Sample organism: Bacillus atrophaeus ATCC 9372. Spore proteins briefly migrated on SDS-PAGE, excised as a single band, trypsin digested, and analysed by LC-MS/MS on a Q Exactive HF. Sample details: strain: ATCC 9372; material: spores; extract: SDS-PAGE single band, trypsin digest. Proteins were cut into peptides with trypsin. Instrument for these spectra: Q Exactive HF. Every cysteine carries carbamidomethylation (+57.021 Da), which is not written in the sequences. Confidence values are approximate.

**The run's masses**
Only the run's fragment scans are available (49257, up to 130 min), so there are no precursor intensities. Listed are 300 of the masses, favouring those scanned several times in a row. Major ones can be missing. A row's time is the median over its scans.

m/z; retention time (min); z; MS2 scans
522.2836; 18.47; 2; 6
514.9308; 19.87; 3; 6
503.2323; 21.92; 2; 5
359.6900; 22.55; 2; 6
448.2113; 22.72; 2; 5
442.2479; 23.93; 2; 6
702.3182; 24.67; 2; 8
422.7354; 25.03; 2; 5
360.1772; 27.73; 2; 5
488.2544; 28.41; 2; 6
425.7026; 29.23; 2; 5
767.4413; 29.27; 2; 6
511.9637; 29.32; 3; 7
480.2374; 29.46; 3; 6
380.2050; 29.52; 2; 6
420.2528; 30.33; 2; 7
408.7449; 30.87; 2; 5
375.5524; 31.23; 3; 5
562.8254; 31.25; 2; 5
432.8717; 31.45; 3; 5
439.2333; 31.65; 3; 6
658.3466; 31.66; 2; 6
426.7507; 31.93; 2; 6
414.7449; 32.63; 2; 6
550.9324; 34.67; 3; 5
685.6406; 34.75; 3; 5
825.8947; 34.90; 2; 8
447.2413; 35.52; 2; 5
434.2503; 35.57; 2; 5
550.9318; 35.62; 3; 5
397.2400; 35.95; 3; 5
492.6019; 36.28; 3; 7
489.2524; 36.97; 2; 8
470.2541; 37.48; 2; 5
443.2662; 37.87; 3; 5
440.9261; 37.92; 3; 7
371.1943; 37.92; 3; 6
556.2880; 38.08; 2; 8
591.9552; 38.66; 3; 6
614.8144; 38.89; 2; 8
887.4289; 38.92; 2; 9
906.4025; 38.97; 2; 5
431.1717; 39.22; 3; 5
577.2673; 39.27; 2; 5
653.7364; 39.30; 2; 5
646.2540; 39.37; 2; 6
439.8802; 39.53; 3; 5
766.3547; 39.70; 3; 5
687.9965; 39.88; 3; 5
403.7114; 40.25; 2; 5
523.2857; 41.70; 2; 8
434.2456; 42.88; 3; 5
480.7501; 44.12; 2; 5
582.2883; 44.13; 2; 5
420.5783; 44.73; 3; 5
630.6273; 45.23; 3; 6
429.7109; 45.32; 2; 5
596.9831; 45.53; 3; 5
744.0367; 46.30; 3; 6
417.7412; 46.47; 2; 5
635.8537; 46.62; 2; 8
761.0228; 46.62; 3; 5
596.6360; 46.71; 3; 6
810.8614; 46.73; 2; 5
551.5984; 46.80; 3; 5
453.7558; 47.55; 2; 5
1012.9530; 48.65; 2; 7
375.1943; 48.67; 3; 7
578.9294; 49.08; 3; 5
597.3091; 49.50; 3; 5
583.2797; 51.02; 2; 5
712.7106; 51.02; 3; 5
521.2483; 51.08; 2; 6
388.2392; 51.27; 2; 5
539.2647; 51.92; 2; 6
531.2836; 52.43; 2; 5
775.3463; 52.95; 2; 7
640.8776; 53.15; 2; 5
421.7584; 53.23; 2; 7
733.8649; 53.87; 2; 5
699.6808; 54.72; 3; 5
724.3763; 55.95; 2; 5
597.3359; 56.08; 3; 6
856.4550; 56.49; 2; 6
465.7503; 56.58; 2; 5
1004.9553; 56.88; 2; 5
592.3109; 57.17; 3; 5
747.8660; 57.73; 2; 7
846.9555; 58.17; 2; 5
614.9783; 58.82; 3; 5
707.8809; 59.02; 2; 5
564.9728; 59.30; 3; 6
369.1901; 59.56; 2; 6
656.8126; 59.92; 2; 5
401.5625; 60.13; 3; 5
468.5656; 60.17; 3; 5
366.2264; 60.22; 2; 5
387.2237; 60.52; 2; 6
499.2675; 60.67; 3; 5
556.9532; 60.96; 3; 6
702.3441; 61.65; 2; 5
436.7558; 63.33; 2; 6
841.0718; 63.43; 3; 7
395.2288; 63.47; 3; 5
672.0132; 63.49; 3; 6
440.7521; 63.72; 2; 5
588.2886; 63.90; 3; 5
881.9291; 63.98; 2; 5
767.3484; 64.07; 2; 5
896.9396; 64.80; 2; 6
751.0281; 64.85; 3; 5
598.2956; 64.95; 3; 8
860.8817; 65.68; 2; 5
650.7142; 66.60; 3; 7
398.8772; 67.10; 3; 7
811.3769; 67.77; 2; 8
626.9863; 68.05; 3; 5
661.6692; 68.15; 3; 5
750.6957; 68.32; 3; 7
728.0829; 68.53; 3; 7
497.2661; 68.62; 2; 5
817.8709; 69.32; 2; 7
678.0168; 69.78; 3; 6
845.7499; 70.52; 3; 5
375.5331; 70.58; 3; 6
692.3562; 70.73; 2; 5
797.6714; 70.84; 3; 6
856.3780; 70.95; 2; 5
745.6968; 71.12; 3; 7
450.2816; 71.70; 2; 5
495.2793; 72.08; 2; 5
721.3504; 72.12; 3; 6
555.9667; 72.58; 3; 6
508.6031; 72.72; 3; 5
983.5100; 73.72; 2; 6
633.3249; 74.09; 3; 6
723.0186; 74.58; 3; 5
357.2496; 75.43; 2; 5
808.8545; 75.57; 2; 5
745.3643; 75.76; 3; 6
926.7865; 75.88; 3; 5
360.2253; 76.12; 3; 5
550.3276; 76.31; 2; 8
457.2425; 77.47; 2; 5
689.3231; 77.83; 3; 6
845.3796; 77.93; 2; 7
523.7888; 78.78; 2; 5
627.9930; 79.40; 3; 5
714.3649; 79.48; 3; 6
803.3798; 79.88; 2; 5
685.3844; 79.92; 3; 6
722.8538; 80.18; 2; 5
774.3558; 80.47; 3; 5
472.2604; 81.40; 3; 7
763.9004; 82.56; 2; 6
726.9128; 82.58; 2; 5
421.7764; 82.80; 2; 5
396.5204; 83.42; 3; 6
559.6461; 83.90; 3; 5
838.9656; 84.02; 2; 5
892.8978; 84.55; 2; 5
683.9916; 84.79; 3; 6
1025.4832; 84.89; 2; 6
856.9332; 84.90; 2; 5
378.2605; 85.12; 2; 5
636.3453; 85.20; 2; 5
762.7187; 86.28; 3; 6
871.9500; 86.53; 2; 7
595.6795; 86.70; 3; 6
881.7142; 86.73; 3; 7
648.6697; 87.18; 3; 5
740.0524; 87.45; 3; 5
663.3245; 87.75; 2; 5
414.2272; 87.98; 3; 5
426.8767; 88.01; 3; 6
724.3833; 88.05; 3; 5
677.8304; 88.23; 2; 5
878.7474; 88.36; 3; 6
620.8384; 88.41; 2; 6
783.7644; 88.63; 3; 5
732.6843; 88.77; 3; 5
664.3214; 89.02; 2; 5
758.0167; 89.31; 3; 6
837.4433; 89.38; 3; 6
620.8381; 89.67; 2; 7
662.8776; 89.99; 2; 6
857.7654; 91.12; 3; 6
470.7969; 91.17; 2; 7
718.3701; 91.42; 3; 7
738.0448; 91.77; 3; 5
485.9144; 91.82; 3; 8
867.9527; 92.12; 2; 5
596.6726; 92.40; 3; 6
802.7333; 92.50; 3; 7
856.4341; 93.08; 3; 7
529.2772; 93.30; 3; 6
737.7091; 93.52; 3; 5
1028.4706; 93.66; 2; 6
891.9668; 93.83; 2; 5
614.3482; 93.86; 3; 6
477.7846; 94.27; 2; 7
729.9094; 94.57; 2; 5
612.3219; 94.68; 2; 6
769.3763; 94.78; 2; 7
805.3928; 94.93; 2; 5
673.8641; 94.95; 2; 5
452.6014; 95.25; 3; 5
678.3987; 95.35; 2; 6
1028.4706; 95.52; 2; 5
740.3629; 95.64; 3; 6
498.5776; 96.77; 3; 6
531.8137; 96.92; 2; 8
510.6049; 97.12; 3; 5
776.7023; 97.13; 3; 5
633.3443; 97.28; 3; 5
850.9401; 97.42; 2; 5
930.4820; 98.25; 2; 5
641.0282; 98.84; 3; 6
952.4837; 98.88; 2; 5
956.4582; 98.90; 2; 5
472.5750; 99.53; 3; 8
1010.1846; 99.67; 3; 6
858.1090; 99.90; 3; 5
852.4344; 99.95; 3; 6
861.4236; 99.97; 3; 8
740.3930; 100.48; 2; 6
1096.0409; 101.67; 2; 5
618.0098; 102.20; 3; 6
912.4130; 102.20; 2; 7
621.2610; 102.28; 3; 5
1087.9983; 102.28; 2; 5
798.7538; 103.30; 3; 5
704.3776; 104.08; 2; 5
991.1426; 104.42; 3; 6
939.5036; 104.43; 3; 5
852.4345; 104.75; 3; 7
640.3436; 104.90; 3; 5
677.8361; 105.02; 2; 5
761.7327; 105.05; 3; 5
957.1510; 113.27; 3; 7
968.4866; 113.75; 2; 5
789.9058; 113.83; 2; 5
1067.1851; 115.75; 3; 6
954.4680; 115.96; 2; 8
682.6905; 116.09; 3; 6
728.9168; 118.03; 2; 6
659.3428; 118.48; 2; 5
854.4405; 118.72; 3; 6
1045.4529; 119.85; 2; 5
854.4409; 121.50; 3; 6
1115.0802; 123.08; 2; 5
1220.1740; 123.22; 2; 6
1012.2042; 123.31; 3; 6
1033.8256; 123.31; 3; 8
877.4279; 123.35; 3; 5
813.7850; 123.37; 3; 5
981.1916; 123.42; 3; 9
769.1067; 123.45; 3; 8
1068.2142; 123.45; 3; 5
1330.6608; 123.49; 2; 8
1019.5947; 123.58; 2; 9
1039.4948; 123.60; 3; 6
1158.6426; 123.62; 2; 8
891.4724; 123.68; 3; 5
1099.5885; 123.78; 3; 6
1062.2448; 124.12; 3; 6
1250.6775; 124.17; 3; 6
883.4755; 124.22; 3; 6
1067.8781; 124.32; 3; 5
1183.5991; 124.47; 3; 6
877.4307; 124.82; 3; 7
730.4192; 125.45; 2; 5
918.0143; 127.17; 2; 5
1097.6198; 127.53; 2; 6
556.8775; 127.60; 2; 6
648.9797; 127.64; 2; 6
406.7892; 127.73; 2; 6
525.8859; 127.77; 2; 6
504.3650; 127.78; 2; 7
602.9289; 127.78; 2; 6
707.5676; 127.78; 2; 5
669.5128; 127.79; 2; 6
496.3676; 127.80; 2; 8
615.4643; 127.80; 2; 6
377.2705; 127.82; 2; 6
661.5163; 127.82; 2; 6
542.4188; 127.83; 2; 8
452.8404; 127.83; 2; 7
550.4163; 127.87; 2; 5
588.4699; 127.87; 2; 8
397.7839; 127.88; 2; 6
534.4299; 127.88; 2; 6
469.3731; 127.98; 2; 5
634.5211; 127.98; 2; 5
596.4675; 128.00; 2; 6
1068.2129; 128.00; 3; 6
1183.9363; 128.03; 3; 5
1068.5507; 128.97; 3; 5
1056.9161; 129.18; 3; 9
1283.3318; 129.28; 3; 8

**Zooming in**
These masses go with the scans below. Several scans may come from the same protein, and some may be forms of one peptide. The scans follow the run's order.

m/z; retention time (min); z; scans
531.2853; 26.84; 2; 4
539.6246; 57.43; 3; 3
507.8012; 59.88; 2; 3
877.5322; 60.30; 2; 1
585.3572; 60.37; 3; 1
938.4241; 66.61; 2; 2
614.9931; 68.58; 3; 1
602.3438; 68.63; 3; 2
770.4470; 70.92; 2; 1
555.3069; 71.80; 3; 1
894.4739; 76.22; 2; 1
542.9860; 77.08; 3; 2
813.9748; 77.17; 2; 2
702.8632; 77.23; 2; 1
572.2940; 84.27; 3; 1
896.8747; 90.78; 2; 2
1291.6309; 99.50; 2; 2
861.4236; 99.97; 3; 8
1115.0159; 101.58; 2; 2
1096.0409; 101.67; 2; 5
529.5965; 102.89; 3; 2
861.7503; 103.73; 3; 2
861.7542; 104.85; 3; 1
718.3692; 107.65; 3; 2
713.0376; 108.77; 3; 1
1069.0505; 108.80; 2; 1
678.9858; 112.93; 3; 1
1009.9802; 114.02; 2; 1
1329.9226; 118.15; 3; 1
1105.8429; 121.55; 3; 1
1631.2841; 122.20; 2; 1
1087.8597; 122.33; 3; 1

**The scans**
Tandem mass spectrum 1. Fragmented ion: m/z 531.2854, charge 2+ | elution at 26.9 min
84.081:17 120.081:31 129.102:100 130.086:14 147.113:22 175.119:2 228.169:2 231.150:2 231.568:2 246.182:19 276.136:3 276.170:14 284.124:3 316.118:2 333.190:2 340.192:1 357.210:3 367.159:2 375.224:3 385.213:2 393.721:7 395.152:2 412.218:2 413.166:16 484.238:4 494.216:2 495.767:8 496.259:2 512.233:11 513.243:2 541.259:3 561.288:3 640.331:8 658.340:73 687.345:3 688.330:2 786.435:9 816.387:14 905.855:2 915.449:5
Best hit: AGFKPGEEVK 99%
Source protein: Enolase (eno, A0ABN3ZFQ3)
Peak identities: 84.081: immonium K-17 | 120.081: immonium F | 129.102: y1-18 | 130.086: y1-17 | 147.113: y1 | 228.169: y2-18 | 246.182: y2 | 276.136: b3 | 276.170: int. FK | 284.124: int. PGE | 333.190: int. GFK | 357.210: y3-18 | 375.224: y3 | 393.721: y7(2+) | 412.218: int. KPGE | 413.166: int. PGEE | 495.767: y9(2+) | 512.233: int. PGEEV | 561.288: y5 | 640.331: y6-18 | 658.340: y6 | 687.345: b7 | 786.435: y7 | 816.387: b8 | 915.449: b9

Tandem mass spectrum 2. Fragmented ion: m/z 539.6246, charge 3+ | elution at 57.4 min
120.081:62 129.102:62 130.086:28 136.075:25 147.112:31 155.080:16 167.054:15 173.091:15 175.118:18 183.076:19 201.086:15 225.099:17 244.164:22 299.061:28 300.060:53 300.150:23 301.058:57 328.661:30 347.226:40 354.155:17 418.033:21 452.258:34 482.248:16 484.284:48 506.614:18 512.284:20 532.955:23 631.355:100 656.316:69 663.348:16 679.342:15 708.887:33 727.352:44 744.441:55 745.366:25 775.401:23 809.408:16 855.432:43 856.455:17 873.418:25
Best hit: EALRM(ox)GAQIFHSLK 99%
Source protein: Enolase (eno, A0ABN3ZFQ3)
Peak identities: 120.081: immonium F | 129.102: y1-18 | 130.086: y1-17 | 147.112: y1 | 173.091: a2 | 183.076: b2-18 | 201.086: b2 | 225.099: int. HS | 300.150: b5-18(2+) | 328.661: b6-18(2+) | 347.226: y3 | 452.258: b4-18 | 484.284: y4 | 631.355: y5 | 656.316: b6-18 | 679.342: b12(2+) | 708.887: y12(2+) | 727.352: b7-18 | 744.441: y6 | 745.366: b7 | 873.418: b8

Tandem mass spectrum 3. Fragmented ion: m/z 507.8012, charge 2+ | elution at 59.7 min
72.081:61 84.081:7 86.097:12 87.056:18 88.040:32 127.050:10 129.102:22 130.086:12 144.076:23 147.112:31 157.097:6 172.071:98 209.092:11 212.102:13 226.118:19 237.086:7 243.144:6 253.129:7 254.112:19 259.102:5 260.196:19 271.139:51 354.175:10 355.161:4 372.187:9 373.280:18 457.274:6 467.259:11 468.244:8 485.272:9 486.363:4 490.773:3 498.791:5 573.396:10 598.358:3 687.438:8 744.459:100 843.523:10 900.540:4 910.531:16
Best hit: NGVGNSILIK 99%
Source protein: Enolase (eno, A0ABN3ZFQ3)
Peak identities: 72.081: immonium V | 84.081: immonium K-17 | 86.097: immonium L/I | 87.056: a1 | 129.102: y1-18 | 130.086: y1-17 | 144.076: a2 | 147.112: y1 | 157.097: int. GV | 172.071: b2 | 243.144: a3 | 253.129: b3-18 | 254.112: b3-17 | 259.102: int. GNS | 260.196: y2 | 271.139: b3 | 372.187: int. GNSI | 373.280: y3 | 486.363: y4 | 498.791: precursor-18(2+) | 573.396: y5 | 687.438: y6 | 744.459: y7 | 843.523: y8 | 900.540: y9

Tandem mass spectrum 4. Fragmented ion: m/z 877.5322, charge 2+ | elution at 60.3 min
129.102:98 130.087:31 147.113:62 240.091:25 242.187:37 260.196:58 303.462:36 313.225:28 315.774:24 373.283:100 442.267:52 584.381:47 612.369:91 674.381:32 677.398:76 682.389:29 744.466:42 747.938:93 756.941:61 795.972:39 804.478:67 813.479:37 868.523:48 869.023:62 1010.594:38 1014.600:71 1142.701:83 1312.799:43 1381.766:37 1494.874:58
Against scan 3, the neutral mass is about 739.46 Da heavier. The peaks in common include that scan's y1, y2, y3 and y7. Moved by the same mass: that scan's b3 to 1010.594 (b10 here).
Best hit: KLAEGIKNGVGNSILIK 99%
Source protein: Enolase (eno, A0ABN3ZFQ3)
Peak identities: 129.102: y1-18 | 130.087: y1-17 | 147.113: y1 | 242.187: b2 | 260.196: y2 | 313.225: b3 | 373.283: y3 | 442.267: b4 | 584.381: a6 | 612.369: b6 | 682.389: b14-18(2+) | 744.466: y7 | 747.938: b15(2+) | 756.941: y15(2+) | 795.972: b16-17(2+) | 804.478: b16(2+) | 813.479: y16(2+) | 868.523: precursor-18(2+) | 869.023: precursor-17(2+) | 1010.594: b10 | 1014.600: y10 | 1142.701: y11 | 1312.799: y13 | 1381.766: b14 | 1494.874: b15

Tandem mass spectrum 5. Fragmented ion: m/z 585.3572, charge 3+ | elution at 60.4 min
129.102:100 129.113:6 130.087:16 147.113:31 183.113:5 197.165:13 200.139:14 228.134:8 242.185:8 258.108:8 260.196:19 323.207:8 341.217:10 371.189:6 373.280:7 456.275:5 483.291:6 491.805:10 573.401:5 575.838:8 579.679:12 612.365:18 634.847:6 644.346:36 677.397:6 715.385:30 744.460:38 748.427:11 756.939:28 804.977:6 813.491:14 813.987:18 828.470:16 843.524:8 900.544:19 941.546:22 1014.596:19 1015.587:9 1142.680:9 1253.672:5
The same neutral mass as scan 4, in a different charge state and at about the same time. The peaks in common include scan 4's y1, y2, y3, y7, y10, y11, y15(2+) and y16(2+).
Best hit: KLAEGIKNGVGNSILIK 99%
Source protein: Enolase (eno, A0ABN3ZFQ3)
Peak identities: 129.102: y1-18 | 130.087: y1-17 | 147.113: y1 | 242.185: b2 | 258.108: int. AEG | 260.196: y2 | 371.189: int. LAEG | 373.280: y3 | 456.275: b9(2+) | 573.401: y5 | 579.679: precursor-17(3+) | 612.365: b6 | 634.847: b13(2+) | 744.460: y7 | 748.427: y15-17(2+) | 756.939: y15(2+) | 804.977: y16-17(2+) | 813.491: y16(2+) | 813.987: y16(2+)+i | 843.524: y8 | 900.544: y9 | 1014.596: y10 | 1142.680: y11

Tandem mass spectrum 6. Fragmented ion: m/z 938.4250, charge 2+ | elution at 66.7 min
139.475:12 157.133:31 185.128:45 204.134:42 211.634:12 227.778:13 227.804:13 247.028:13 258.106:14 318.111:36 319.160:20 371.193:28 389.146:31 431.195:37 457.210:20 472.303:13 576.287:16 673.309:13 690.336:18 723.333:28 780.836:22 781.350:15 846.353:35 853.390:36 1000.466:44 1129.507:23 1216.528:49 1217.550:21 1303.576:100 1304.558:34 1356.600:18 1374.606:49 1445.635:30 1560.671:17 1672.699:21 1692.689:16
Best hit: LAMDAASSEFYNKEDGK 99%
Source protein: Enolase (eno, A0ABN3ZFQ3)
Peak identities: 157.133: a2 | 185.128: b2 | 204.134: y2 | 258.106: int. DAA | 318.111: int. AMD | 319.160: y3 | 389.146: int. AMDA | 431.195: b4 | 576.287: y5 | 673.309: y6-17 | 690.336: y6 | 723.333: y13(2+) | 780.836: y14(2+) | 846.353: y15(2+) | 853.390: y7 | 1000.466: y8 | 1129.507: y9 | 1216.528: y10 | 1303.576: y11 | 1356.600: y12-18 | 1374.606: y12 | 1445.635: y13 | 1560.671: y14 | 1672.699: b15

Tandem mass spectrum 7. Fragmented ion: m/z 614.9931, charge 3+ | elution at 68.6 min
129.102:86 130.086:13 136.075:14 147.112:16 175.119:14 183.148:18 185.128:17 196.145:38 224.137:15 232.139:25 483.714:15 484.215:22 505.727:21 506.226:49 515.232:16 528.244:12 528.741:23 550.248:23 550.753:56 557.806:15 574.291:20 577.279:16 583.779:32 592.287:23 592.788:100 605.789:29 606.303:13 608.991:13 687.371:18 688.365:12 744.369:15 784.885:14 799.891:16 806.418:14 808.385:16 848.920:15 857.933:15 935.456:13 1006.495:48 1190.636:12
Best hit: KVQLVGDDLFVTNTKK and a calcium ion in place of two protons (+37.947 Da), position not fixed by the fragments 40%
Source protein: Enolase (eno, A0ABN3ZFQ3), if the peptide is right
Peak identities: 129.102: y1-18 | 130.086: y1-17 | 147.112: y1 | 577.279: b10(2+) | 608.991: precursor-18(3+) | 744.369: y13(2+) | 784.885: b14(2+) | 799.891: y14-17(2+) | 848.920: b15(2+) | 857.933: y15(2+) | 1006.495: b9

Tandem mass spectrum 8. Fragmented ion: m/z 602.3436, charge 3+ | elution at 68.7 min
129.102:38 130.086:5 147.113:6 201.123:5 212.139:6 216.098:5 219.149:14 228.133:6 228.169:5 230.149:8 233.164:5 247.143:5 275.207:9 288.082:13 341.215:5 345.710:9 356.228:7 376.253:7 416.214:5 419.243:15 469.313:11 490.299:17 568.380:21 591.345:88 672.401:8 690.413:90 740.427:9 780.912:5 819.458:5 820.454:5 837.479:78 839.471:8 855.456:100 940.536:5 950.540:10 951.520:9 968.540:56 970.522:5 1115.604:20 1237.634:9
Best hit: KVQLVGDDLFVTNTKK 99%
Source protein: Enolase (eno, A0ABN3ZFQ3)
Peak identities: 129.102: y1-18 | 130.086: y1-17 | 147.113: y1 | 201.123: int. VT | 212.139: int. TK-18 | 216.098: int. TN | 219.149: int. FV-28 | 228.133: int. VQ | 228.169: b2 | 230.149: int. TK | 247.143: int. FV | 275.207: y2 | 288.082: int. GDD | 341.215: int. VQL | 345.710: y6(2+) | 356.228: b3 | 376.253: y3 | 416.214: int. VTNT | 419.243: y7(2+) | 469.313: b4 | 490.299: y4 | 568.380: b5 | 591.345: y5 | 672.401: y6-18 | 690.413: y6 | 740.427: b7 | 780.912: y14-17(2+) | 820.454: y7-17 | 837.479: y7 | 855.456: b8 | 951.520: b9-17 | 968.540: b9 | 1115.604: b10 | 1237.634: y11

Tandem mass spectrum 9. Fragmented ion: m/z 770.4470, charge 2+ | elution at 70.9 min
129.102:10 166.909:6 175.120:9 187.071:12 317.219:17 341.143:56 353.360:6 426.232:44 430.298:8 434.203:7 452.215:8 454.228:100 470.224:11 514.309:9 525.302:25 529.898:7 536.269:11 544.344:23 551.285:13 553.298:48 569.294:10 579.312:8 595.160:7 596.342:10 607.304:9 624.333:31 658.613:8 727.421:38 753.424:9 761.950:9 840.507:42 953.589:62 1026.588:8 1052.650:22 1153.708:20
Best hit: EGLSTVIIGRPNVGK 99%
Source protein: tRNA modification GTPase MnmE (trmE, A0ABM5M3E9)
Peak identities: 129.102: y1-18 | 187.071: b2 | 470.224: b5-18 | 569.294: b6-18 | 727.421: y7 | 840.507: y8 | 953.589: y9 | 1026.588: b10 | 1052.650: y10 | 1153.708: y11

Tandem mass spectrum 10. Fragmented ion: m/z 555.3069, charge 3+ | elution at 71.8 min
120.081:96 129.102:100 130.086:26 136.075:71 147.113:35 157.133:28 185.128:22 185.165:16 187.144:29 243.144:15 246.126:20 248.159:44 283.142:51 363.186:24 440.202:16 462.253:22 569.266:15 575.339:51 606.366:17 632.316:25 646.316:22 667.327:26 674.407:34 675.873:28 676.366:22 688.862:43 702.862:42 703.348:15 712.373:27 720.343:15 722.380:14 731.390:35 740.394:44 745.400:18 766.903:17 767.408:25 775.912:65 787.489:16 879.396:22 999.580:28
Best hit: LAEGIKNGVGNSILIK with a calcium ion in place of two protons (+37.947 Da) (unlocalised) 40%
Source protein: Enolase (eno, A0ABN3ZFQ3), if the peptide is right
Peak identities: 129.102: y1-18 | 130.086: y1-17 | 147.113: y1 | 157.133: a2 | 185.128: b2 | 187.144: y3(2+) | 646.316: b13(2+) | 702.862: b14(2+) | 731.390: y14-18(2+) | 740.394: y14(2+) | 766.903: y15-18(2+) | 767.408: y15-18(2+)+i | 775.912: y15(2+)

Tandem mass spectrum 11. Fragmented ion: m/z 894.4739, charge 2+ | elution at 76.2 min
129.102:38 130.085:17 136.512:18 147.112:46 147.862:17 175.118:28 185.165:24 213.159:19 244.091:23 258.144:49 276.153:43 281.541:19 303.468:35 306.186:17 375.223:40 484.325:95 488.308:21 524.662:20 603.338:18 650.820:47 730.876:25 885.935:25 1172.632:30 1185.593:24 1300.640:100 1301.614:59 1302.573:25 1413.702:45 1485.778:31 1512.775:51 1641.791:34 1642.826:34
Best hit: LVDTAGIRETEDIVEK 90%
Source protein: tRNA modification GTPase MnmE (trmE, A0ABM5M3E9)
Peak identities: 129.102: y1-18 | 130.085: y1-17 | 147.112: y1 | 185.165: a2 | 213.159: b2 | 258.144: y2-18 | 276.153: y2 | 375.223: y3 | 488.308: y4 | 603.338: y5 | 650.820: b12(2+) | 730.876: y13(2+) | 1185.593: b11 | 1300.640: b12 | 1413.702: b13 | 1512.775: b14

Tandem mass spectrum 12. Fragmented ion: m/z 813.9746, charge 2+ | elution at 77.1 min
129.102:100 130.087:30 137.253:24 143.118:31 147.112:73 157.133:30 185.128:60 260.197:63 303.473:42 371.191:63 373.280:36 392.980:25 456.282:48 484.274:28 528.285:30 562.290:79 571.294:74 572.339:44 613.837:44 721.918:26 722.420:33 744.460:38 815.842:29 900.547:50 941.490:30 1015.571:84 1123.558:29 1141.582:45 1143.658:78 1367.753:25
Relative to scan 5, the neutral mass is about 127.12 Da lighter. The peaks in common include that scan's y1, y2, y3, y7 and y9. Moved by the same mass, divided by the ion's charge: scan 5's b13(2+) to 571.294 (b12(2+) here), y11 to 1015.571 (y10 here).
Best hit: LAEGIKN(deam)GVGNSILIK 99%
Source protein: Enolase (eno, A0ABN3ZFQ3)
Peak identities: 129.102: y1-18 | 130.087: y1-17 | 147.112: y1 | 157.133: a2 | 185.128: b2 | 260.197: y2 | 371.191: b4 | 373.280: y3 | 456.282: a5 | 484.274: b5 | 562.290: b12-18(2+) | 571.294: b12(2+) | 572.339: y11(2+) | 721.918: y14(2+) | 722.420: y14(2+)+i | 744.460: y7 | 900.547: y9 | 1015.571: y10 | 1141.582: b12 | 1367.753: b14

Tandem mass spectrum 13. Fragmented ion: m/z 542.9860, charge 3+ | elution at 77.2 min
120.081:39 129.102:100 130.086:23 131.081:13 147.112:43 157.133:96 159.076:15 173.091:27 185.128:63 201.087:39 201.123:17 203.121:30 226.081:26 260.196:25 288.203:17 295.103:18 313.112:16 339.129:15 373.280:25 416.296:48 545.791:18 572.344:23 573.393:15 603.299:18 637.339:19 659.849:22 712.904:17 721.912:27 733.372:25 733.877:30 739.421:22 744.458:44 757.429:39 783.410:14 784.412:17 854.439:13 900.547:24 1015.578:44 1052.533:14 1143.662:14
Same neutral mass as scan 12, in a different charge state and at about the same time. Recurring here: scan 12's b2, y1, y2, y3, y7, y9, y10 and y14(2+).
Best hit: LAEGIKN(deam)GVGNSILIK 99%
Source protein: Enolase (eno, A0ABN3ZFQ3)
Peak identities: 129.102: y1-18 | 130.086: y1-17 | 147.112: y1 | 157.133: a2 | 173.091: int. AE-28 | 185.128: b2 | 201.087: int. AE | 201.123: int. SI | 260.196: y2 | 373.280: y3 | 573.393: y5 | 712.904: y14-18(2+) | 721.912: y14(2+) | 744.458: y7 | 757.429: y15(2+) | 784.412: b8 | 900.547: y9 | 1015.578: y10 | 1143.662: y11

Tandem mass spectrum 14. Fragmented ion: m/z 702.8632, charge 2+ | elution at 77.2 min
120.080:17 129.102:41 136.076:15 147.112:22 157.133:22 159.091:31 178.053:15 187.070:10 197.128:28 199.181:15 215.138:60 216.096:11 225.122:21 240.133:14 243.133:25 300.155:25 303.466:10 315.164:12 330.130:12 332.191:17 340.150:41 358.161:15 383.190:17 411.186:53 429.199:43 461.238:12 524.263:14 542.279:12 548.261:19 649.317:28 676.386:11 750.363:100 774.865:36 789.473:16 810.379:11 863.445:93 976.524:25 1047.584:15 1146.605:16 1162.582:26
Best hit: EIDALLTTSEQGK 99%
Source protein: tRNA modification GTPase MnmE (trmE, A0ABM5M3E9)
Peak identities: 129.102: y1-18 | 147.112: y1 | 187.070: int. DA | 215.138: a2 | 225.122: b2-18 | 243.133: b2 | 300.155: int. IDA | 315.164: y3-17 | 332.191: y3 | 340.150: b3-18 | 358.161: b3 | 411.186: b4-18 | 429.199: b4 | 461.238: y4 | 524.263: b5-18 | 542.279: b5 | 548.261: y5 | 649.317: y6 | 750.363: y7 | 863.445: y8 | 976.524: y9 | 1047.584: y10 | 1162.582: y11

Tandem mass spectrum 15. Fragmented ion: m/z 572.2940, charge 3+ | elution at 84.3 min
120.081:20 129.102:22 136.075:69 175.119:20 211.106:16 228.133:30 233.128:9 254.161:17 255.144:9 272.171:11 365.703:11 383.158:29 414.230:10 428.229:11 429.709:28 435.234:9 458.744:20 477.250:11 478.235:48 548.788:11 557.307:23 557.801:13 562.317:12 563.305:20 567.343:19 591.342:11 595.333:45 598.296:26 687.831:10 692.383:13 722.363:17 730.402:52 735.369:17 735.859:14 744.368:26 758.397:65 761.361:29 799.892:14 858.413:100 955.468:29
Best hit: VQLVGDDLFVTNTKK plus a calcium ion in place of two protons (+37.947 Da), site not determined 40%
Source protein: Enolase (eno, A0ABN3ZFQ3), if the peptide is right
Peak identities: 120.081: immonium F | 129.102: y1-18 | 211.106: b2-17 | 228.133: b2 | 591.342: y5 | 687.831: y12(2+) | 735.369: y13-18(2+) | 735.859: y13-17(2+) | 744.368: y13(2+) | 799.892: y14-17(2+)

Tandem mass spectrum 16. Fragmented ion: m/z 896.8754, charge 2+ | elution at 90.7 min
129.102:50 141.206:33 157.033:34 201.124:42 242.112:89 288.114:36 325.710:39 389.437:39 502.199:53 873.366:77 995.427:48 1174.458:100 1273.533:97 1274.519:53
Best hit: TSAEMVDWYEEM(ox)ASK 60%
Source protein: Enolase (eno, A0ABN3ZFQ3), if the peptide is right
Peak identities: 129.102: y1-18 | 242.112: b3-18 | 502.199: b5-18 | 873.366: y7 | 1174.458: y9 | 1273.533: y10

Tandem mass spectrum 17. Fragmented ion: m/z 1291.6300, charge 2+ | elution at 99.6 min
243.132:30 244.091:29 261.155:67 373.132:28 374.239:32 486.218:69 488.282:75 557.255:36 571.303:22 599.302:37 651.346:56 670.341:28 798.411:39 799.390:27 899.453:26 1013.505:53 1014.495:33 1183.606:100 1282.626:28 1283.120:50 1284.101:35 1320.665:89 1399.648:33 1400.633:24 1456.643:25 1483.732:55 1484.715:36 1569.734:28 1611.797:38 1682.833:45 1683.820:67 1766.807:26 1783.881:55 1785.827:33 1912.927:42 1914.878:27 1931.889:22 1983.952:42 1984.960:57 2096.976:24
Best hit: IEDQLAETAQYHGINTFYNLNK 99%
Source protein: Enolase (eno, A0ABN3ZFQ3)
Peak identities: 243.132: b2 | 244.091: int. DQ | 261.155: y2 | 374.239: y3 | 486.218: b4 | 488.282: y4 | 599.302: b5 | 651.346: y5 | 670.341: b6 | 798.411: y6 | 799.390: b7 | 899.453: y7 | 1013.505: y8 | 1183.606: y10 | 1282.626: precursor-18(2+) | 1283.120: precursor-17(2+) | 1320.665: y11 | 1399.648: b12 | 1483.732: y12 | 1569.734: b14 | 1611.797: y13 | 1682.833: y14 | 1683.820: b15 | 1766.807: b16-18 | 1783.881: y15 | 1912.927: y16 | 1914.878: b17-17 | 1931.889: b17 | 1983.952: y17 | 1984.960: y17+i

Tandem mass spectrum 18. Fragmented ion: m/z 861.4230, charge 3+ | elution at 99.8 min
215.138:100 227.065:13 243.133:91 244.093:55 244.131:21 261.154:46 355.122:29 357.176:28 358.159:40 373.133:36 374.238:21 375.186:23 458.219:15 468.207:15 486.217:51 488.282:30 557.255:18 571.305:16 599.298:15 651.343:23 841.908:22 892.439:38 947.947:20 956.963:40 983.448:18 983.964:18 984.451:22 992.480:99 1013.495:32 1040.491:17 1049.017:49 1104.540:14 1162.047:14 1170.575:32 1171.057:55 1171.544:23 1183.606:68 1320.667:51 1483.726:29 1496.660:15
Same neutral mass as scan 17, in a different charge state and at about the same time. Recurring here: scan 17's y2, y3, y4, y5, y8, y10, y11 and y12.
Best hit: IEDQLAETAQYHGINTFYNLNK 99%
Source protein: Enolase (eno, A0ABN3ZFQ3)
Peak identities: 215.138: a2 | 243.133: b2 | 244.093: int. DQ | 244.131: y2-17 | 261.154: y2 | 355.122: int. EDQ-18 | 357.176: int. DQL | 358.159: b3 | 373.133: int. EDQ | 374.238: y3 | 458.219: a4 | 468.207: b4-18 | 486.217: b4 | 488.282: y4 | 571.305: a5 | 599.298: b5 | 651.343: y5 | 841.908: y14(2+) | 892.439: y15(2+) | 947.947: y16-18(2+) | 956.963: y16(2+) | 983.964: y17-17(2+) | 992.480: y17(2+) | 1013.495: y8 | 1049.017: y18(2+) | 1104.540: y19-17(2+) | 1162.047: y20-17(2+) | 1183.606: y10 | 1320.667: y11 | 1483.726: y12

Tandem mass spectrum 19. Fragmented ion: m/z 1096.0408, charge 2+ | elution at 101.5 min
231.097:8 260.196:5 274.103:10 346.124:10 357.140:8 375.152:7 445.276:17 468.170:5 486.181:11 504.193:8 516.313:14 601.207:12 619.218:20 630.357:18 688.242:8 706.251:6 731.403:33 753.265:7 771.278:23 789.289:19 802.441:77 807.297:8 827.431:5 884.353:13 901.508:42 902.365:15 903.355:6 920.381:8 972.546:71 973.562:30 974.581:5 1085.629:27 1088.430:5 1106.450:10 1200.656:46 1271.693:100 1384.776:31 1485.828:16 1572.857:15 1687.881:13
Best hit: SGETEDSTIADIAVATNAGQIK 99%
Source protein: Enolase (eno, A0ABN3ZFQ3)
Peak identities: 231.097: int. ET | 260.196: y2 | 274.103: b3 | 346.124: int. TED | 357.140: b4-18 | 375.152: b4 | 445.276: y4 | 486.181: b5-18 | 504.193: b5 | 516.313: y5 | 601.207: b6-18 | 619.218: b6 | 630.357: y6 | 688.242: b7-18 | 706.251: b7 | 731.403: y7 | 789.289: b8-18 | 802.441: y8 | 807.297: b8 | 901.508: y9 | 902.365: b9-18 | 920.381: b9 | 972.546: y10 | 1085.629: y11 | 1088.430: b11-18 | 1106.450: b11 | 1200.656: y12 | 1271.693: y13 | 1384.776: y14 | 1485.828: y15 | 1572.857: y16 | 1687.881: y17

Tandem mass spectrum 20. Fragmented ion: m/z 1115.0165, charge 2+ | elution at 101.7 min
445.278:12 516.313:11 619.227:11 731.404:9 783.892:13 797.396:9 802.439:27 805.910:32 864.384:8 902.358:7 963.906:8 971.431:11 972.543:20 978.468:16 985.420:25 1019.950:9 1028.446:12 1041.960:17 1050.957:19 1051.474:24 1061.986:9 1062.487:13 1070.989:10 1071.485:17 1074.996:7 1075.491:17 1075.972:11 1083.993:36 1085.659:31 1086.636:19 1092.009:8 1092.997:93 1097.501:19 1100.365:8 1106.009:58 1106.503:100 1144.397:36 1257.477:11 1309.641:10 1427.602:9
Best hit: SGETEDSTIADIAVATNAGQIK with a potassium ion in place of a proton (+37.956 Da); the site is not settled 40%
Source protein: Enolase (eno, A0ABN3ZFQ3), if the peptide is right
Peak identities: 445.278: y4 | 516.313: y5 | 619.227: b6 | 731.404: y7 | 797.396: y16-17(2+) | 802.439: y8 | 805.910: y16(2+) | 902.358: b9-18 | 972.543: y10 | 978.468: y19(2+) | 1062.487: y21-18(2+) | 1071.485: y21(2+) | 1106.009: precursor-18(2+) | 1106.503: precursor-17(2+) | 1144.397: b11 | 1257.477: b12 | 1309.641: y13 | 1427.602: b14

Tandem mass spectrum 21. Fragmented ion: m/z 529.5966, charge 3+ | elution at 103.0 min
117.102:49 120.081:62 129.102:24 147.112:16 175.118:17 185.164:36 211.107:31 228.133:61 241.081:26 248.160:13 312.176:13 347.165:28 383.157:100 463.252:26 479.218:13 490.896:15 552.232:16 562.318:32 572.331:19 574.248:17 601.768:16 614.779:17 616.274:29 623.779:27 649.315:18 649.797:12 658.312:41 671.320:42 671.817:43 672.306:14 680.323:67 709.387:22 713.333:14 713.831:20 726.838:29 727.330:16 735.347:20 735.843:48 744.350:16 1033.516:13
Best hit: VQLVGDDLFVTNTK, carrying a calcium ion in place of two protons (+37.947 Da) at an undetermined site 90%
Source protein: Enolase (eno, A0ABN3ZFQ3)
Peak identities: 120.081: immonium F | 129.102: y1-18 | 147.112: y1 | 211.107: b2-17 | 228.133: b2 | 248.160: y2 | 463.252: y4 | 479.218: y8-18(2+) | 562.318: y5 | 574.248: y10(2+) | 614.779: y11-18(2+) | 623.779: y11(2+) | 671.320: y12-18(2+) | 671.817: y12-17(2+) | 680.323: y12(2+) | 709.387: y6 | 735.347: y13-18(2+) | 735.843: y13-17(2+) | 744.350: y13(2+)

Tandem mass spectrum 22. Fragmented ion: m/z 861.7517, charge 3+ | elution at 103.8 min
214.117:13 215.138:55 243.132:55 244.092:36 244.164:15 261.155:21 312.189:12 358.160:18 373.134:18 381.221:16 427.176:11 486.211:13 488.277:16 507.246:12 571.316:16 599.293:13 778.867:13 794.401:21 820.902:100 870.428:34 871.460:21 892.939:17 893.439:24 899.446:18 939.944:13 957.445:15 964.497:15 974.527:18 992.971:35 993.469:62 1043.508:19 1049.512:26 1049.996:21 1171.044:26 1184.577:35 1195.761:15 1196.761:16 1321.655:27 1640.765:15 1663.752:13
Relative to scan 18, the neutral mass is about 0.99 Da heavier. Shared peaks include scan 18's b2, b3, b4, b5, y2 and y4. Shifted by that mass, divided by the ion's charge: scan 18's y10 to 1184.577, y11 to 1321.655, y15(2+) to 892.939, y16(2+) to 957.445, y17(2+) to 992.971.
Best hit: IEDQLAETAQYHGIN(deam)TFYNLNK 95%
Source protein: Enolase (eno, A0ABN3ZFQ3)
Peak identities: 215.138: a2 | 243.132: b2 | 244.092: int. DQ | 261.155: y2 | 358.160: b3 | 373.134: int. EDQ | 486.211: b4 | 488.277: y4 | 599.293: b5 | 892.939: y15(2+) | 893.439: y15(2+)+i | 899.446: y7 | 957.445: y16(2+) | 992.971: y17(2+) | 993.469: y17(2+)+i | 1049.512: y18(2+) | 1171.044: y20(2+) | 1184.577: y10 | 1321.655: y11

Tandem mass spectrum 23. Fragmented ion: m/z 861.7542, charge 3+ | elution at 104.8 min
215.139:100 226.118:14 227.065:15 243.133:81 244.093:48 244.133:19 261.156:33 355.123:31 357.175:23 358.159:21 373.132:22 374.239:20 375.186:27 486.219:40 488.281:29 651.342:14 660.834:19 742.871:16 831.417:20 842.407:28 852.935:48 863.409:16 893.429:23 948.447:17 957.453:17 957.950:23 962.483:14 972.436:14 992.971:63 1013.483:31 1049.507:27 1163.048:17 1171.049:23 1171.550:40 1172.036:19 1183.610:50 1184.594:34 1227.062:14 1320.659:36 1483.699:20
The same precursor as scan 22. A modification may sit on another residue here, which would move the fragments between the two sites. Shared peaks include that scan's b3, b4, y2, y4, y16(2+), y17(2+), y18(2+) and y20(2+).
Best hit: IEDQLAETAQ(deam)YHGINTFYNLNK 90%
Source protein: Enolase (eno, A0ABN3ZFQ3)
Peak identities: 215.139: a2 | 243.133: b2 | 244.093: int. DQ | 244.133: y2-17 | 261.156: y2 | 355.123: int. EDQ-18 | 357.175: int. DQL | 358.159: b3 | 373.132: int. EDQ | 374.239: y3 | 486.219: b4 | 488.281: y4 | 651.342: y5 | 660.834: y11(2+) | 842.407: y14(2+) | 893.429: b16(2+) | 948.447: y16-18(2+) | 957.453: y16(2+) | 957.950: b17-18(2+) | 992.971: y17(2+) | 1049.507: y18(2+) | 1171.049: y20(2+) | 1171.550: y20(2+)+i | 1183.610: y10 | 1227.062: y21-17(2+) | 1320.659: y11

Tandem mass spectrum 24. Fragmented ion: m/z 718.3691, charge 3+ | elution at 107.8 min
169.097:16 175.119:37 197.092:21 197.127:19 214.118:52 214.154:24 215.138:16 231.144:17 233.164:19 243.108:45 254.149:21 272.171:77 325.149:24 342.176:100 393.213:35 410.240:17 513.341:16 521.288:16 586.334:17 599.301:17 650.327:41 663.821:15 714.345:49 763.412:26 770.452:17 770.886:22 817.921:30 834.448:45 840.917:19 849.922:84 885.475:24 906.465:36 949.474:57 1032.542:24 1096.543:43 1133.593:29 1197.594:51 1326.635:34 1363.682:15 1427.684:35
Best hit: VNQIGTLTETFDAIEM(ox)AKR 99%
Source protein: Enolase (eno, A0ABN3ZFQ3)
Peak identities: 175.119: y1 | 197.092: b2-17 | 197.127: int. TL-18 | 214.118: b2 | 215.138: int. TL | 243.108: int. NQ | 325.149: b3-17 | 342.176: b3 | 521.288: y4 | 586.334: y5-64 | 599.301: y10(2+) | 650.327: y5 | 663.821: y11(2+) | 714.345: y12(2+) | 763.412: y6 | 770.452: y7-64 | 770.886: y13(2+) | 817.921: y15-64(2+) | 834.448: y7 | 840.917: y15-18(2+) | 849.922: y15(2+) | 885.475: y8-64 | 906.465: y16(2+) | 949.474: y8 | 1032.542: y9-64 | 1096.543: y9 | 1133.593: y10-64 | 1197.594: y10 | 1326.635: y11 | 1363.682: y12-64 | 1427.684: y12

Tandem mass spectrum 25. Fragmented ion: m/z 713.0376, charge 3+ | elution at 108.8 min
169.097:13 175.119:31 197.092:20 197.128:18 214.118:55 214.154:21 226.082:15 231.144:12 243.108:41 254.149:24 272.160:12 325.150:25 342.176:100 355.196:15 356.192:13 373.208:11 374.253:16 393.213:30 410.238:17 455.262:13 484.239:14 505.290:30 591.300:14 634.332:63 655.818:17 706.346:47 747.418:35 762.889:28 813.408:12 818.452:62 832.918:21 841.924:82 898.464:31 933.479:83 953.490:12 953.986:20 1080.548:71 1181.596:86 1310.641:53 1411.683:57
Compared with scan 24, this peptide measures about 15.99 Da lighter. Recurring here: scan 24's b2, b3 and y1. Shifted by that mass: that scan's y4 to 505.290, y5 to 634.332, y6 to 747.418, y7 to 818.452, y8 to 933.479.
Best hit: VNQIGTLTETFDAIEMAKR 99%
Source protein: Enolase (eno, A0ABN3ZFQ3)
Peak identities: 175.119: y1 | 197.092: b2-17 | 214.118: b2 | 243.108: int. NQ | 254.149: int. IGT-18 | 272.160: int. IGT | 325.150: b3-17 | 342.176: b3 | 356.192: int. NQI | 373.208: int. GTLT | 374.253: y3 | 455.262: b4 | 505.290: y4 | 591.300: y10(2+) | 634.332: y5 | 655.818: y11(2+) | 706.346: y12(2+) | 747.418: y6 | 762.889: y13(2+) | 813.408: y14(2+) | 818.452: y7 | 832.918: y15-18(2+) | 841.924: y15(2+) | 898.464: y16(2+) | 933.479: y8 | 953.490: y17-18(2+) | 953.986: y17-17(2+) | 1080.548: y9 | 1181.596: y10 | 1310.641: y11 | 1411.683: y12

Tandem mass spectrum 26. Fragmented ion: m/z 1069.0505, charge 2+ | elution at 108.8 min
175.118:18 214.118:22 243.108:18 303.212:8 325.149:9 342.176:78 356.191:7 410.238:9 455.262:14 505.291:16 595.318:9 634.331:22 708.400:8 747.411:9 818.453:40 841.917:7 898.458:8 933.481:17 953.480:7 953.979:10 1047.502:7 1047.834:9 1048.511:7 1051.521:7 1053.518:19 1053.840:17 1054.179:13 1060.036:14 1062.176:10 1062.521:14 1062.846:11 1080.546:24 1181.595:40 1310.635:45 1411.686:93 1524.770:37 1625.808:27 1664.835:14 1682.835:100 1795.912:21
Same neutral mass as scan 25, at another charge and at about the same time. Shared peaks include that scan's y7, y8, y9, y10, y11, y12, y15(2+) and y16(2+).
Best hit: VNQIGTLTETFDAIEMAKR 99%
Source protein: Enolase (eno, A0ABN3ZFQ3)
Peak identities: 175.118: y1 | 214.118: b2 | 243.108: int. NQ | 303.212: y2 | 325.149: b3-17 | 342.176: b3 | 356.191: int. NQI | 455.262: b4 | 505.291: y4 | 595.318: b6-18 | 634.331: y5 | 708.400: b7-18 | 747.411: y6 | 818.453: y7 | 841.917: y15(2+) | 898.458: y16(2+) | 933.481: y8 | 953.480: y17-18(2+) | 953.979: y17-17(2+) | 1060.036: precursor-18(2+) | 1080.546: y9 | 1181.595: y10 | 1310.635: y11 | 1411.686: y12 | 1524.770: y13 | 1625.808: y14 | 1664.835: y15-18 | 1682.835: y15 | 1795.912: y16

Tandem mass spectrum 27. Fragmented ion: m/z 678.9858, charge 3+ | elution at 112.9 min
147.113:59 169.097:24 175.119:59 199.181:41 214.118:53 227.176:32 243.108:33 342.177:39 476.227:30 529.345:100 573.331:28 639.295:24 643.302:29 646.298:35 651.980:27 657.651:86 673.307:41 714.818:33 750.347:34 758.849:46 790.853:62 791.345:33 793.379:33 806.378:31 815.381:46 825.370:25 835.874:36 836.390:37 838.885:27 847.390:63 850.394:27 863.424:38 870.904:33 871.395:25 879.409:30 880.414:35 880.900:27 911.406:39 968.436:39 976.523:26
Best hit: VNQIGTLTETFDAIEM(ox)AK and a potassium ion in place of a proton (+37.956 Da), position not fixed by the fragments 40%
Source protein: Enolase (eno, A0ABN3ZFQ3), if the peptide is right
Peak identities: 147.113: y1 | 214.118: b2 | 342.177: b3 | 657.651: precursor-64(3+) | 673.307: precursor-17(3+) | 758.849: y14-64(2+) | 790.853: y14(2+) | 793.379: y7 | 838.885: y15-17(2+) | 847.390: y15(2+) | 911.406: y16(2+) | 968.436: y17(2+)

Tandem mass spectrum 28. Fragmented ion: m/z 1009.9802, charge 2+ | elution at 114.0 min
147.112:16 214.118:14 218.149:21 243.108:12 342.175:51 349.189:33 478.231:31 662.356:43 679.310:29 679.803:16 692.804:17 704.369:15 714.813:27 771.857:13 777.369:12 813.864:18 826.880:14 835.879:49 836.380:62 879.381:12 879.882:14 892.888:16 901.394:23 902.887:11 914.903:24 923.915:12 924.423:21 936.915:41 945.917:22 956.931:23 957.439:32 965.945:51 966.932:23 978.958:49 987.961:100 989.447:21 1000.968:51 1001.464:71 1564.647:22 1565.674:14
Best hit: VNQIGTLTETFDAIEMAK plus a potassium ion in place of a proton (+37.956 Da), site not determined 40%
Source protein: Enolase (eno, A0ABN3ZFQ3), if the peptide is right
Peak identities: 147.112: y1 | 214.118: b2 | 218.149: y2 | 342.175: b3 | 349.189: y3 | 478.231: y4 | 662.356: y6 | 777.369: y7 | 1000.968: precursor-18(2+) | 1001.464: precursor-17(2+)

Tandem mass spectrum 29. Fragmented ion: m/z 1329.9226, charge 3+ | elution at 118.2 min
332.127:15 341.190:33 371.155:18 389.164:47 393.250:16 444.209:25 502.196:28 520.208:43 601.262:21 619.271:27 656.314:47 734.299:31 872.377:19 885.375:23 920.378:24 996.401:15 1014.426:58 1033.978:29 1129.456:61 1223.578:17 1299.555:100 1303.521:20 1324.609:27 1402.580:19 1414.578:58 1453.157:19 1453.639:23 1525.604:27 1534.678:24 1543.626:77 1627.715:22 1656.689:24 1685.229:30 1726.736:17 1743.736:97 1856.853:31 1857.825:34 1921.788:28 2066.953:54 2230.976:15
Best hit: TSAEMVDWYEEMASKYPIISIEDGLDENDWEGHK 99%
Source protein: Enolase (eno, A0ABN3ZFQ3)
Peak identities: 332.127: int. AEM | 341.190: y3 | 371.155: b4-18 | 389.164: b4 | 502.196: b5-18 | 520.208: b5 | 601.262: b6-18 | 619.271: b6 | 656.314: y5 | 734.299: b7 | 872.377: y15(2+) | 885.375: y7 | 920.378: b8 | 996.401: y8-18 | 1014.426: y8 | 1033.978: y18(2+) | 1129.456: y9 | 1299.555: y11 | 1414.578: y12 | 1453.157: y25(2+) | 1525.604: b13-18 | 1534.678: y26(2+) | 1543.626: b13 | 1627.715: y27(2+) | 1656.689: y14 | 1685.229: y28(2+) | 1726.736: y15-17 | 1743.736: y15 | 1856.853: y16 | 1921.788: b16 | 2066.953: y18

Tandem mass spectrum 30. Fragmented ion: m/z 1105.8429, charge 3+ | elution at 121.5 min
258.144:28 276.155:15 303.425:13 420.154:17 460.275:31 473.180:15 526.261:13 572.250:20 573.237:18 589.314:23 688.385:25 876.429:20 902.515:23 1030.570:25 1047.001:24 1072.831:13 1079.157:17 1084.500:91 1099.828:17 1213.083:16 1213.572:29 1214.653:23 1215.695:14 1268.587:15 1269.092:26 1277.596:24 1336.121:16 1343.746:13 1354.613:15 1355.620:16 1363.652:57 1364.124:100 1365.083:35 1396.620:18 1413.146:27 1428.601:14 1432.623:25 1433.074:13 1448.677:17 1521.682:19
Best hit: GM(ox)NTAVGDEGGFAPNLGSNEEALQTIVEAIEK, carrying a potassium ion in place of a proton (+37.956 Da) at an undetermined site 40%
Source protein: Enolase (eno, A0ABN3ZFQ3), if the peptide is right
Peak identities: 258.144: y2-18 | 276.155: y2 | 420.154: b4 | 460.275: y4 | 473.180: b5-18 | 526.261: b6-64 | 572.250: b6-18 | 573.237: b6-17 | 589.314: y5 | 688.385: y6 | 902.515: y8 | 1030.570: y9 | 1047.001: y19(2+) | 1084.500: precursor-64(3+) | 1099.828: precursor-18(3+) | 1213.083: y23(2+) | 1268.587: y24-18(2+) | 1269.092: y24-17(2+) | 1277.596: y24(2+) | 1343.746: y12 | 1354.613: y26-18(2+) | 1363.652: y26(2+) | 1413.146: y27(2+) | 1448.677: y28(2+)

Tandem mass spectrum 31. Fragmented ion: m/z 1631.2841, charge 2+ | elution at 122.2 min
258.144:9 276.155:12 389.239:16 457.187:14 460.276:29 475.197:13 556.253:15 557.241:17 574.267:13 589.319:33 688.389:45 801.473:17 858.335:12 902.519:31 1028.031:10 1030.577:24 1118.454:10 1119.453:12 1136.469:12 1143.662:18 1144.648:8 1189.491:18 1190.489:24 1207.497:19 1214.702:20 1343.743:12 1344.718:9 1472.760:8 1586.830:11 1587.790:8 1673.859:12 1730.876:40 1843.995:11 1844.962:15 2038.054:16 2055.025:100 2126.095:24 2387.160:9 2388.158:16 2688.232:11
Best hit: GMNTAVGDEGGFAPNLGSNEEALQTIVEAIEK 99%
Source protein: Enolase (eno, A0ABN3ZFQ3)
Peak identities: 258.144: y2-18 | 276.155: y2 | 389.239: y3 | 457.187: b5-18 | 460.276: y4 | 475.197: b5 | 556.253: b6-18 | 557.241: b6-17 | 574.267: b6 | 589.319: y5 | 688.389: y6 | 801.473: y7 | 858.335: b9-17 | 902.519: y8 | 1028.031: y19(2+) | 1030.577: y9 | 1118.454: b12-18 | 1119.453: b12-18+i | 1136.469: b12 | 1143.662: y10 | 1189.491: b13-18 | 1190.489: b13-17 | 1207.497: b13 | 1214.702: y11 | 1343.743: y12 | 1586.830: y14 | 1673.859: y15 | 1730.876: y16 | 2126.095: y20

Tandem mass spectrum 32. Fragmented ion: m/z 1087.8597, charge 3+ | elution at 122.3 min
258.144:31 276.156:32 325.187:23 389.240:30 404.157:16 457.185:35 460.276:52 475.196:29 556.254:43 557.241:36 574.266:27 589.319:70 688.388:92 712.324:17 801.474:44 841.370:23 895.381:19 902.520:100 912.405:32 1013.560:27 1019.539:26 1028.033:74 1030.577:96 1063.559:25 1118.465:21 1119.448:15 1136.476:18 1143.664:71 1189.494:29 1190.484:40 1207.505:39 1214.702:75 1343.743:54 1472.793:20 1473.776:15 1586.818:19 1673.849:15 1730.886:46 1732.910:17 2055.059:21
Same neutral mass as scan 31, at another charge and at about the same time. Shared peaks include that scan's y9, y10, y11, y12, y14, y15, y16 and y19(2+).
Best hit: GMNTAVGDEGGFAPNLGSNEEALQTIVEAIEK 99%
Source protein: Enolase (eno, A0ABN3ZFQ3)
Peak identities: 258.144: y2-18 | 276.156: y2 | 325.187: int. PNL | 389.240: y3 | 404.157: b4 | 457.185: b5-18 | 460.276: y4 | 475.196: b5 | 556.254: b6-18 | 557.241: b6-17 | 574.266: b6 | 589.319: y5 | 688.388: y6 | 801.474: y7 | 902.520: y8 | 1013.560: y9-17 | 1028.033: y19(2+) | 1030.577: y9 | 1063.559: y20(2+) | 1118.465: b12-18 | 1119.448: b12-17 | 1136.476: b12 | 1143.664: y10 | 1189.494: b13-18 | 1190.484: b13-17 | 1207.505: b13 | 1214.702: y11 | 1343.743: y12 | 1472.793: y13 | 1586.818: y14 | 1673.849: y15 | 1730.886: y16 | 2055.059: y19

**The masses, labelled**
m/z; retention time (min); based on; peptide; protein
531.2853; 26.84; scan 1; AGFKPGEEVK; eno
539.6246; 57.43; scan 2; EALRM(ox)GAQIFHSLK; eno
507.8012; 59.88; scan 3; NGVGNSILIK; eno
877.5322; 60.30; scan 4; KLAEGIKNGVGNSILIK; eno
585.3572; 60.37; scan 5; KLAEGIKNGVGNSILIK; eno
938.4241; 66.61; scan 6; LAMDAASSEFYNKEDGK; eno
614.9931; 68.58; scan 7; KVQLVGDDLFVTNTKK with a calcium ion in place of two protons (+37.947 Da); the site is not settled (only a guess); eno, if the peptide is right
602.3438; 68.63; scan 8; KVQLVGDDLFVTNTKK; eno
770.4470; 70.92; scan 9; EGLSTVIIGRPNVGK; trmE
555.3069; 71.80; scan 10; LAEGIKNGVGNSILIK with a calcium ion in place of two protons (+37.947 Da) (unlocalised) (only a guess); eno, if the peptide is right
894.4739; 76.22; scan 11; LVDTAGIRETEDIVEK; trmE
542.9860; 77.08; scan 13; LAEGIKN(deam)GVGNSILIK; eno
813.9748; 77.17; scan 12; LAEGIKN(deam)GVGNSILIK; eno
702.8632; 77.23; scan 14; EIDALLTTSEQGK; trmE
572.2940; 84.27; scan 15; VQLVGDDLFVTNTKK, carrying a calcium ion in place of two protons (+37.947 Da) at an undetermined site (only a guess); eno, if the peptide is right
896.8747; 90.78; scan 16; TSAEMVDWYEEM(ox)ASK (uncertain); eno, if the peptide is right
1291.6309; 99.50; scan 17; IEDQLAETAQYHGINTFYNLNK; eno
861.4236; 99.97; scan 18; IEDQLAETAQYHGINTFYNLNK; eno
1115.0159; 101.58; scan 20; SGETEDSTIADIAVATNAGQIK + a potassium ion in place of a proton (+37.956 Da) (site open) (only a guess); eno, if the peptide is right
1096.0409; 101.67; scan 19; SGETEDSTIADIAVATNAGQIK; eno
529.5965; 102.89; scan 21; VQLVGDDLFVTNTK, carrying a calcium ion in place of two protons (+37.947 Da) at an undetermined site; eno
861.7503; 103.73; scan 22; IEDQLAETAQYHGIN(deam)TFYNLNK; eno
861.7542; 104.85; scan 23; IEDQLAETAQ(deam)YHGINTFYNLNK; eno
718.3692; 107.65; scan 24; VNQIGTLTETFDAIEM(ox)AKR; eno
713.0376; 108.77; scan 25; VNQIGTLTETFDAIEMAKR; eno
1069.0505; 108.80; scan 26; VNQIGTLTETFDAIEMAKR; eno
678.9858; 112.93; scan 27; VNQIGTLTETFDAIEM(ox)AK and a potassium ion in place of a proton (+37.956 Da), position not fixed by the fragments (only a guess); eno, if the peptide is right
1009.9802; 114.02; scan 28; VNQIGTLTETFDAIEMAK and a potassium ion in place of a proton (+37.956 Da), position not fixed by the fragments (only a guess); eno, if the peptide is right
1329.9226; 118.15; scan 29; TSAEMVDWYEEMASKYPIISIEDGLDENDWEGHK; eno
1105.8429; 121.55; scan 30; GM(ox)NTAVGDEGGFAPNLGSNEEALQTIVEAIEK plus a potassium ion in place of a proton (+37.956 Da), site not determined (only a guess); eno, if the peptide is right
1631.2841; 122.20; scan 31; GMNTAVGDEGGFAPNLGSNEEALQTIVEAIEK; eno
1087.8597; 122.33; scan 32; GMNTAVGDEGGFAPNLGSNEEALQTIVEAIEK; eno

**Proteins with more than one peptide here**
- Scans 1, 2, 3, 4, 5, 6, 8, 12, 13, 17, 18, 19, 21, 22, 23, 24, 25, 26, 29, 31 and 32: 13 peptides of Enolase (eno, A0ABN3ZFQ3). These scans cover residues 177-190, 197-255, 266-299, 308-358, 369-390 and 409-430 of its 430 residues. Scans 7, 10, 15, 16, 20, 27, 28 and 30 may belong here too.
- Scans 9, 11 and 14: 3 peptides of tRNA modification GTPase MnmE (trmE, A0ABM5M3E9). These scans cover residues 204-216, 220-234 and 273-288 of its 459 residues.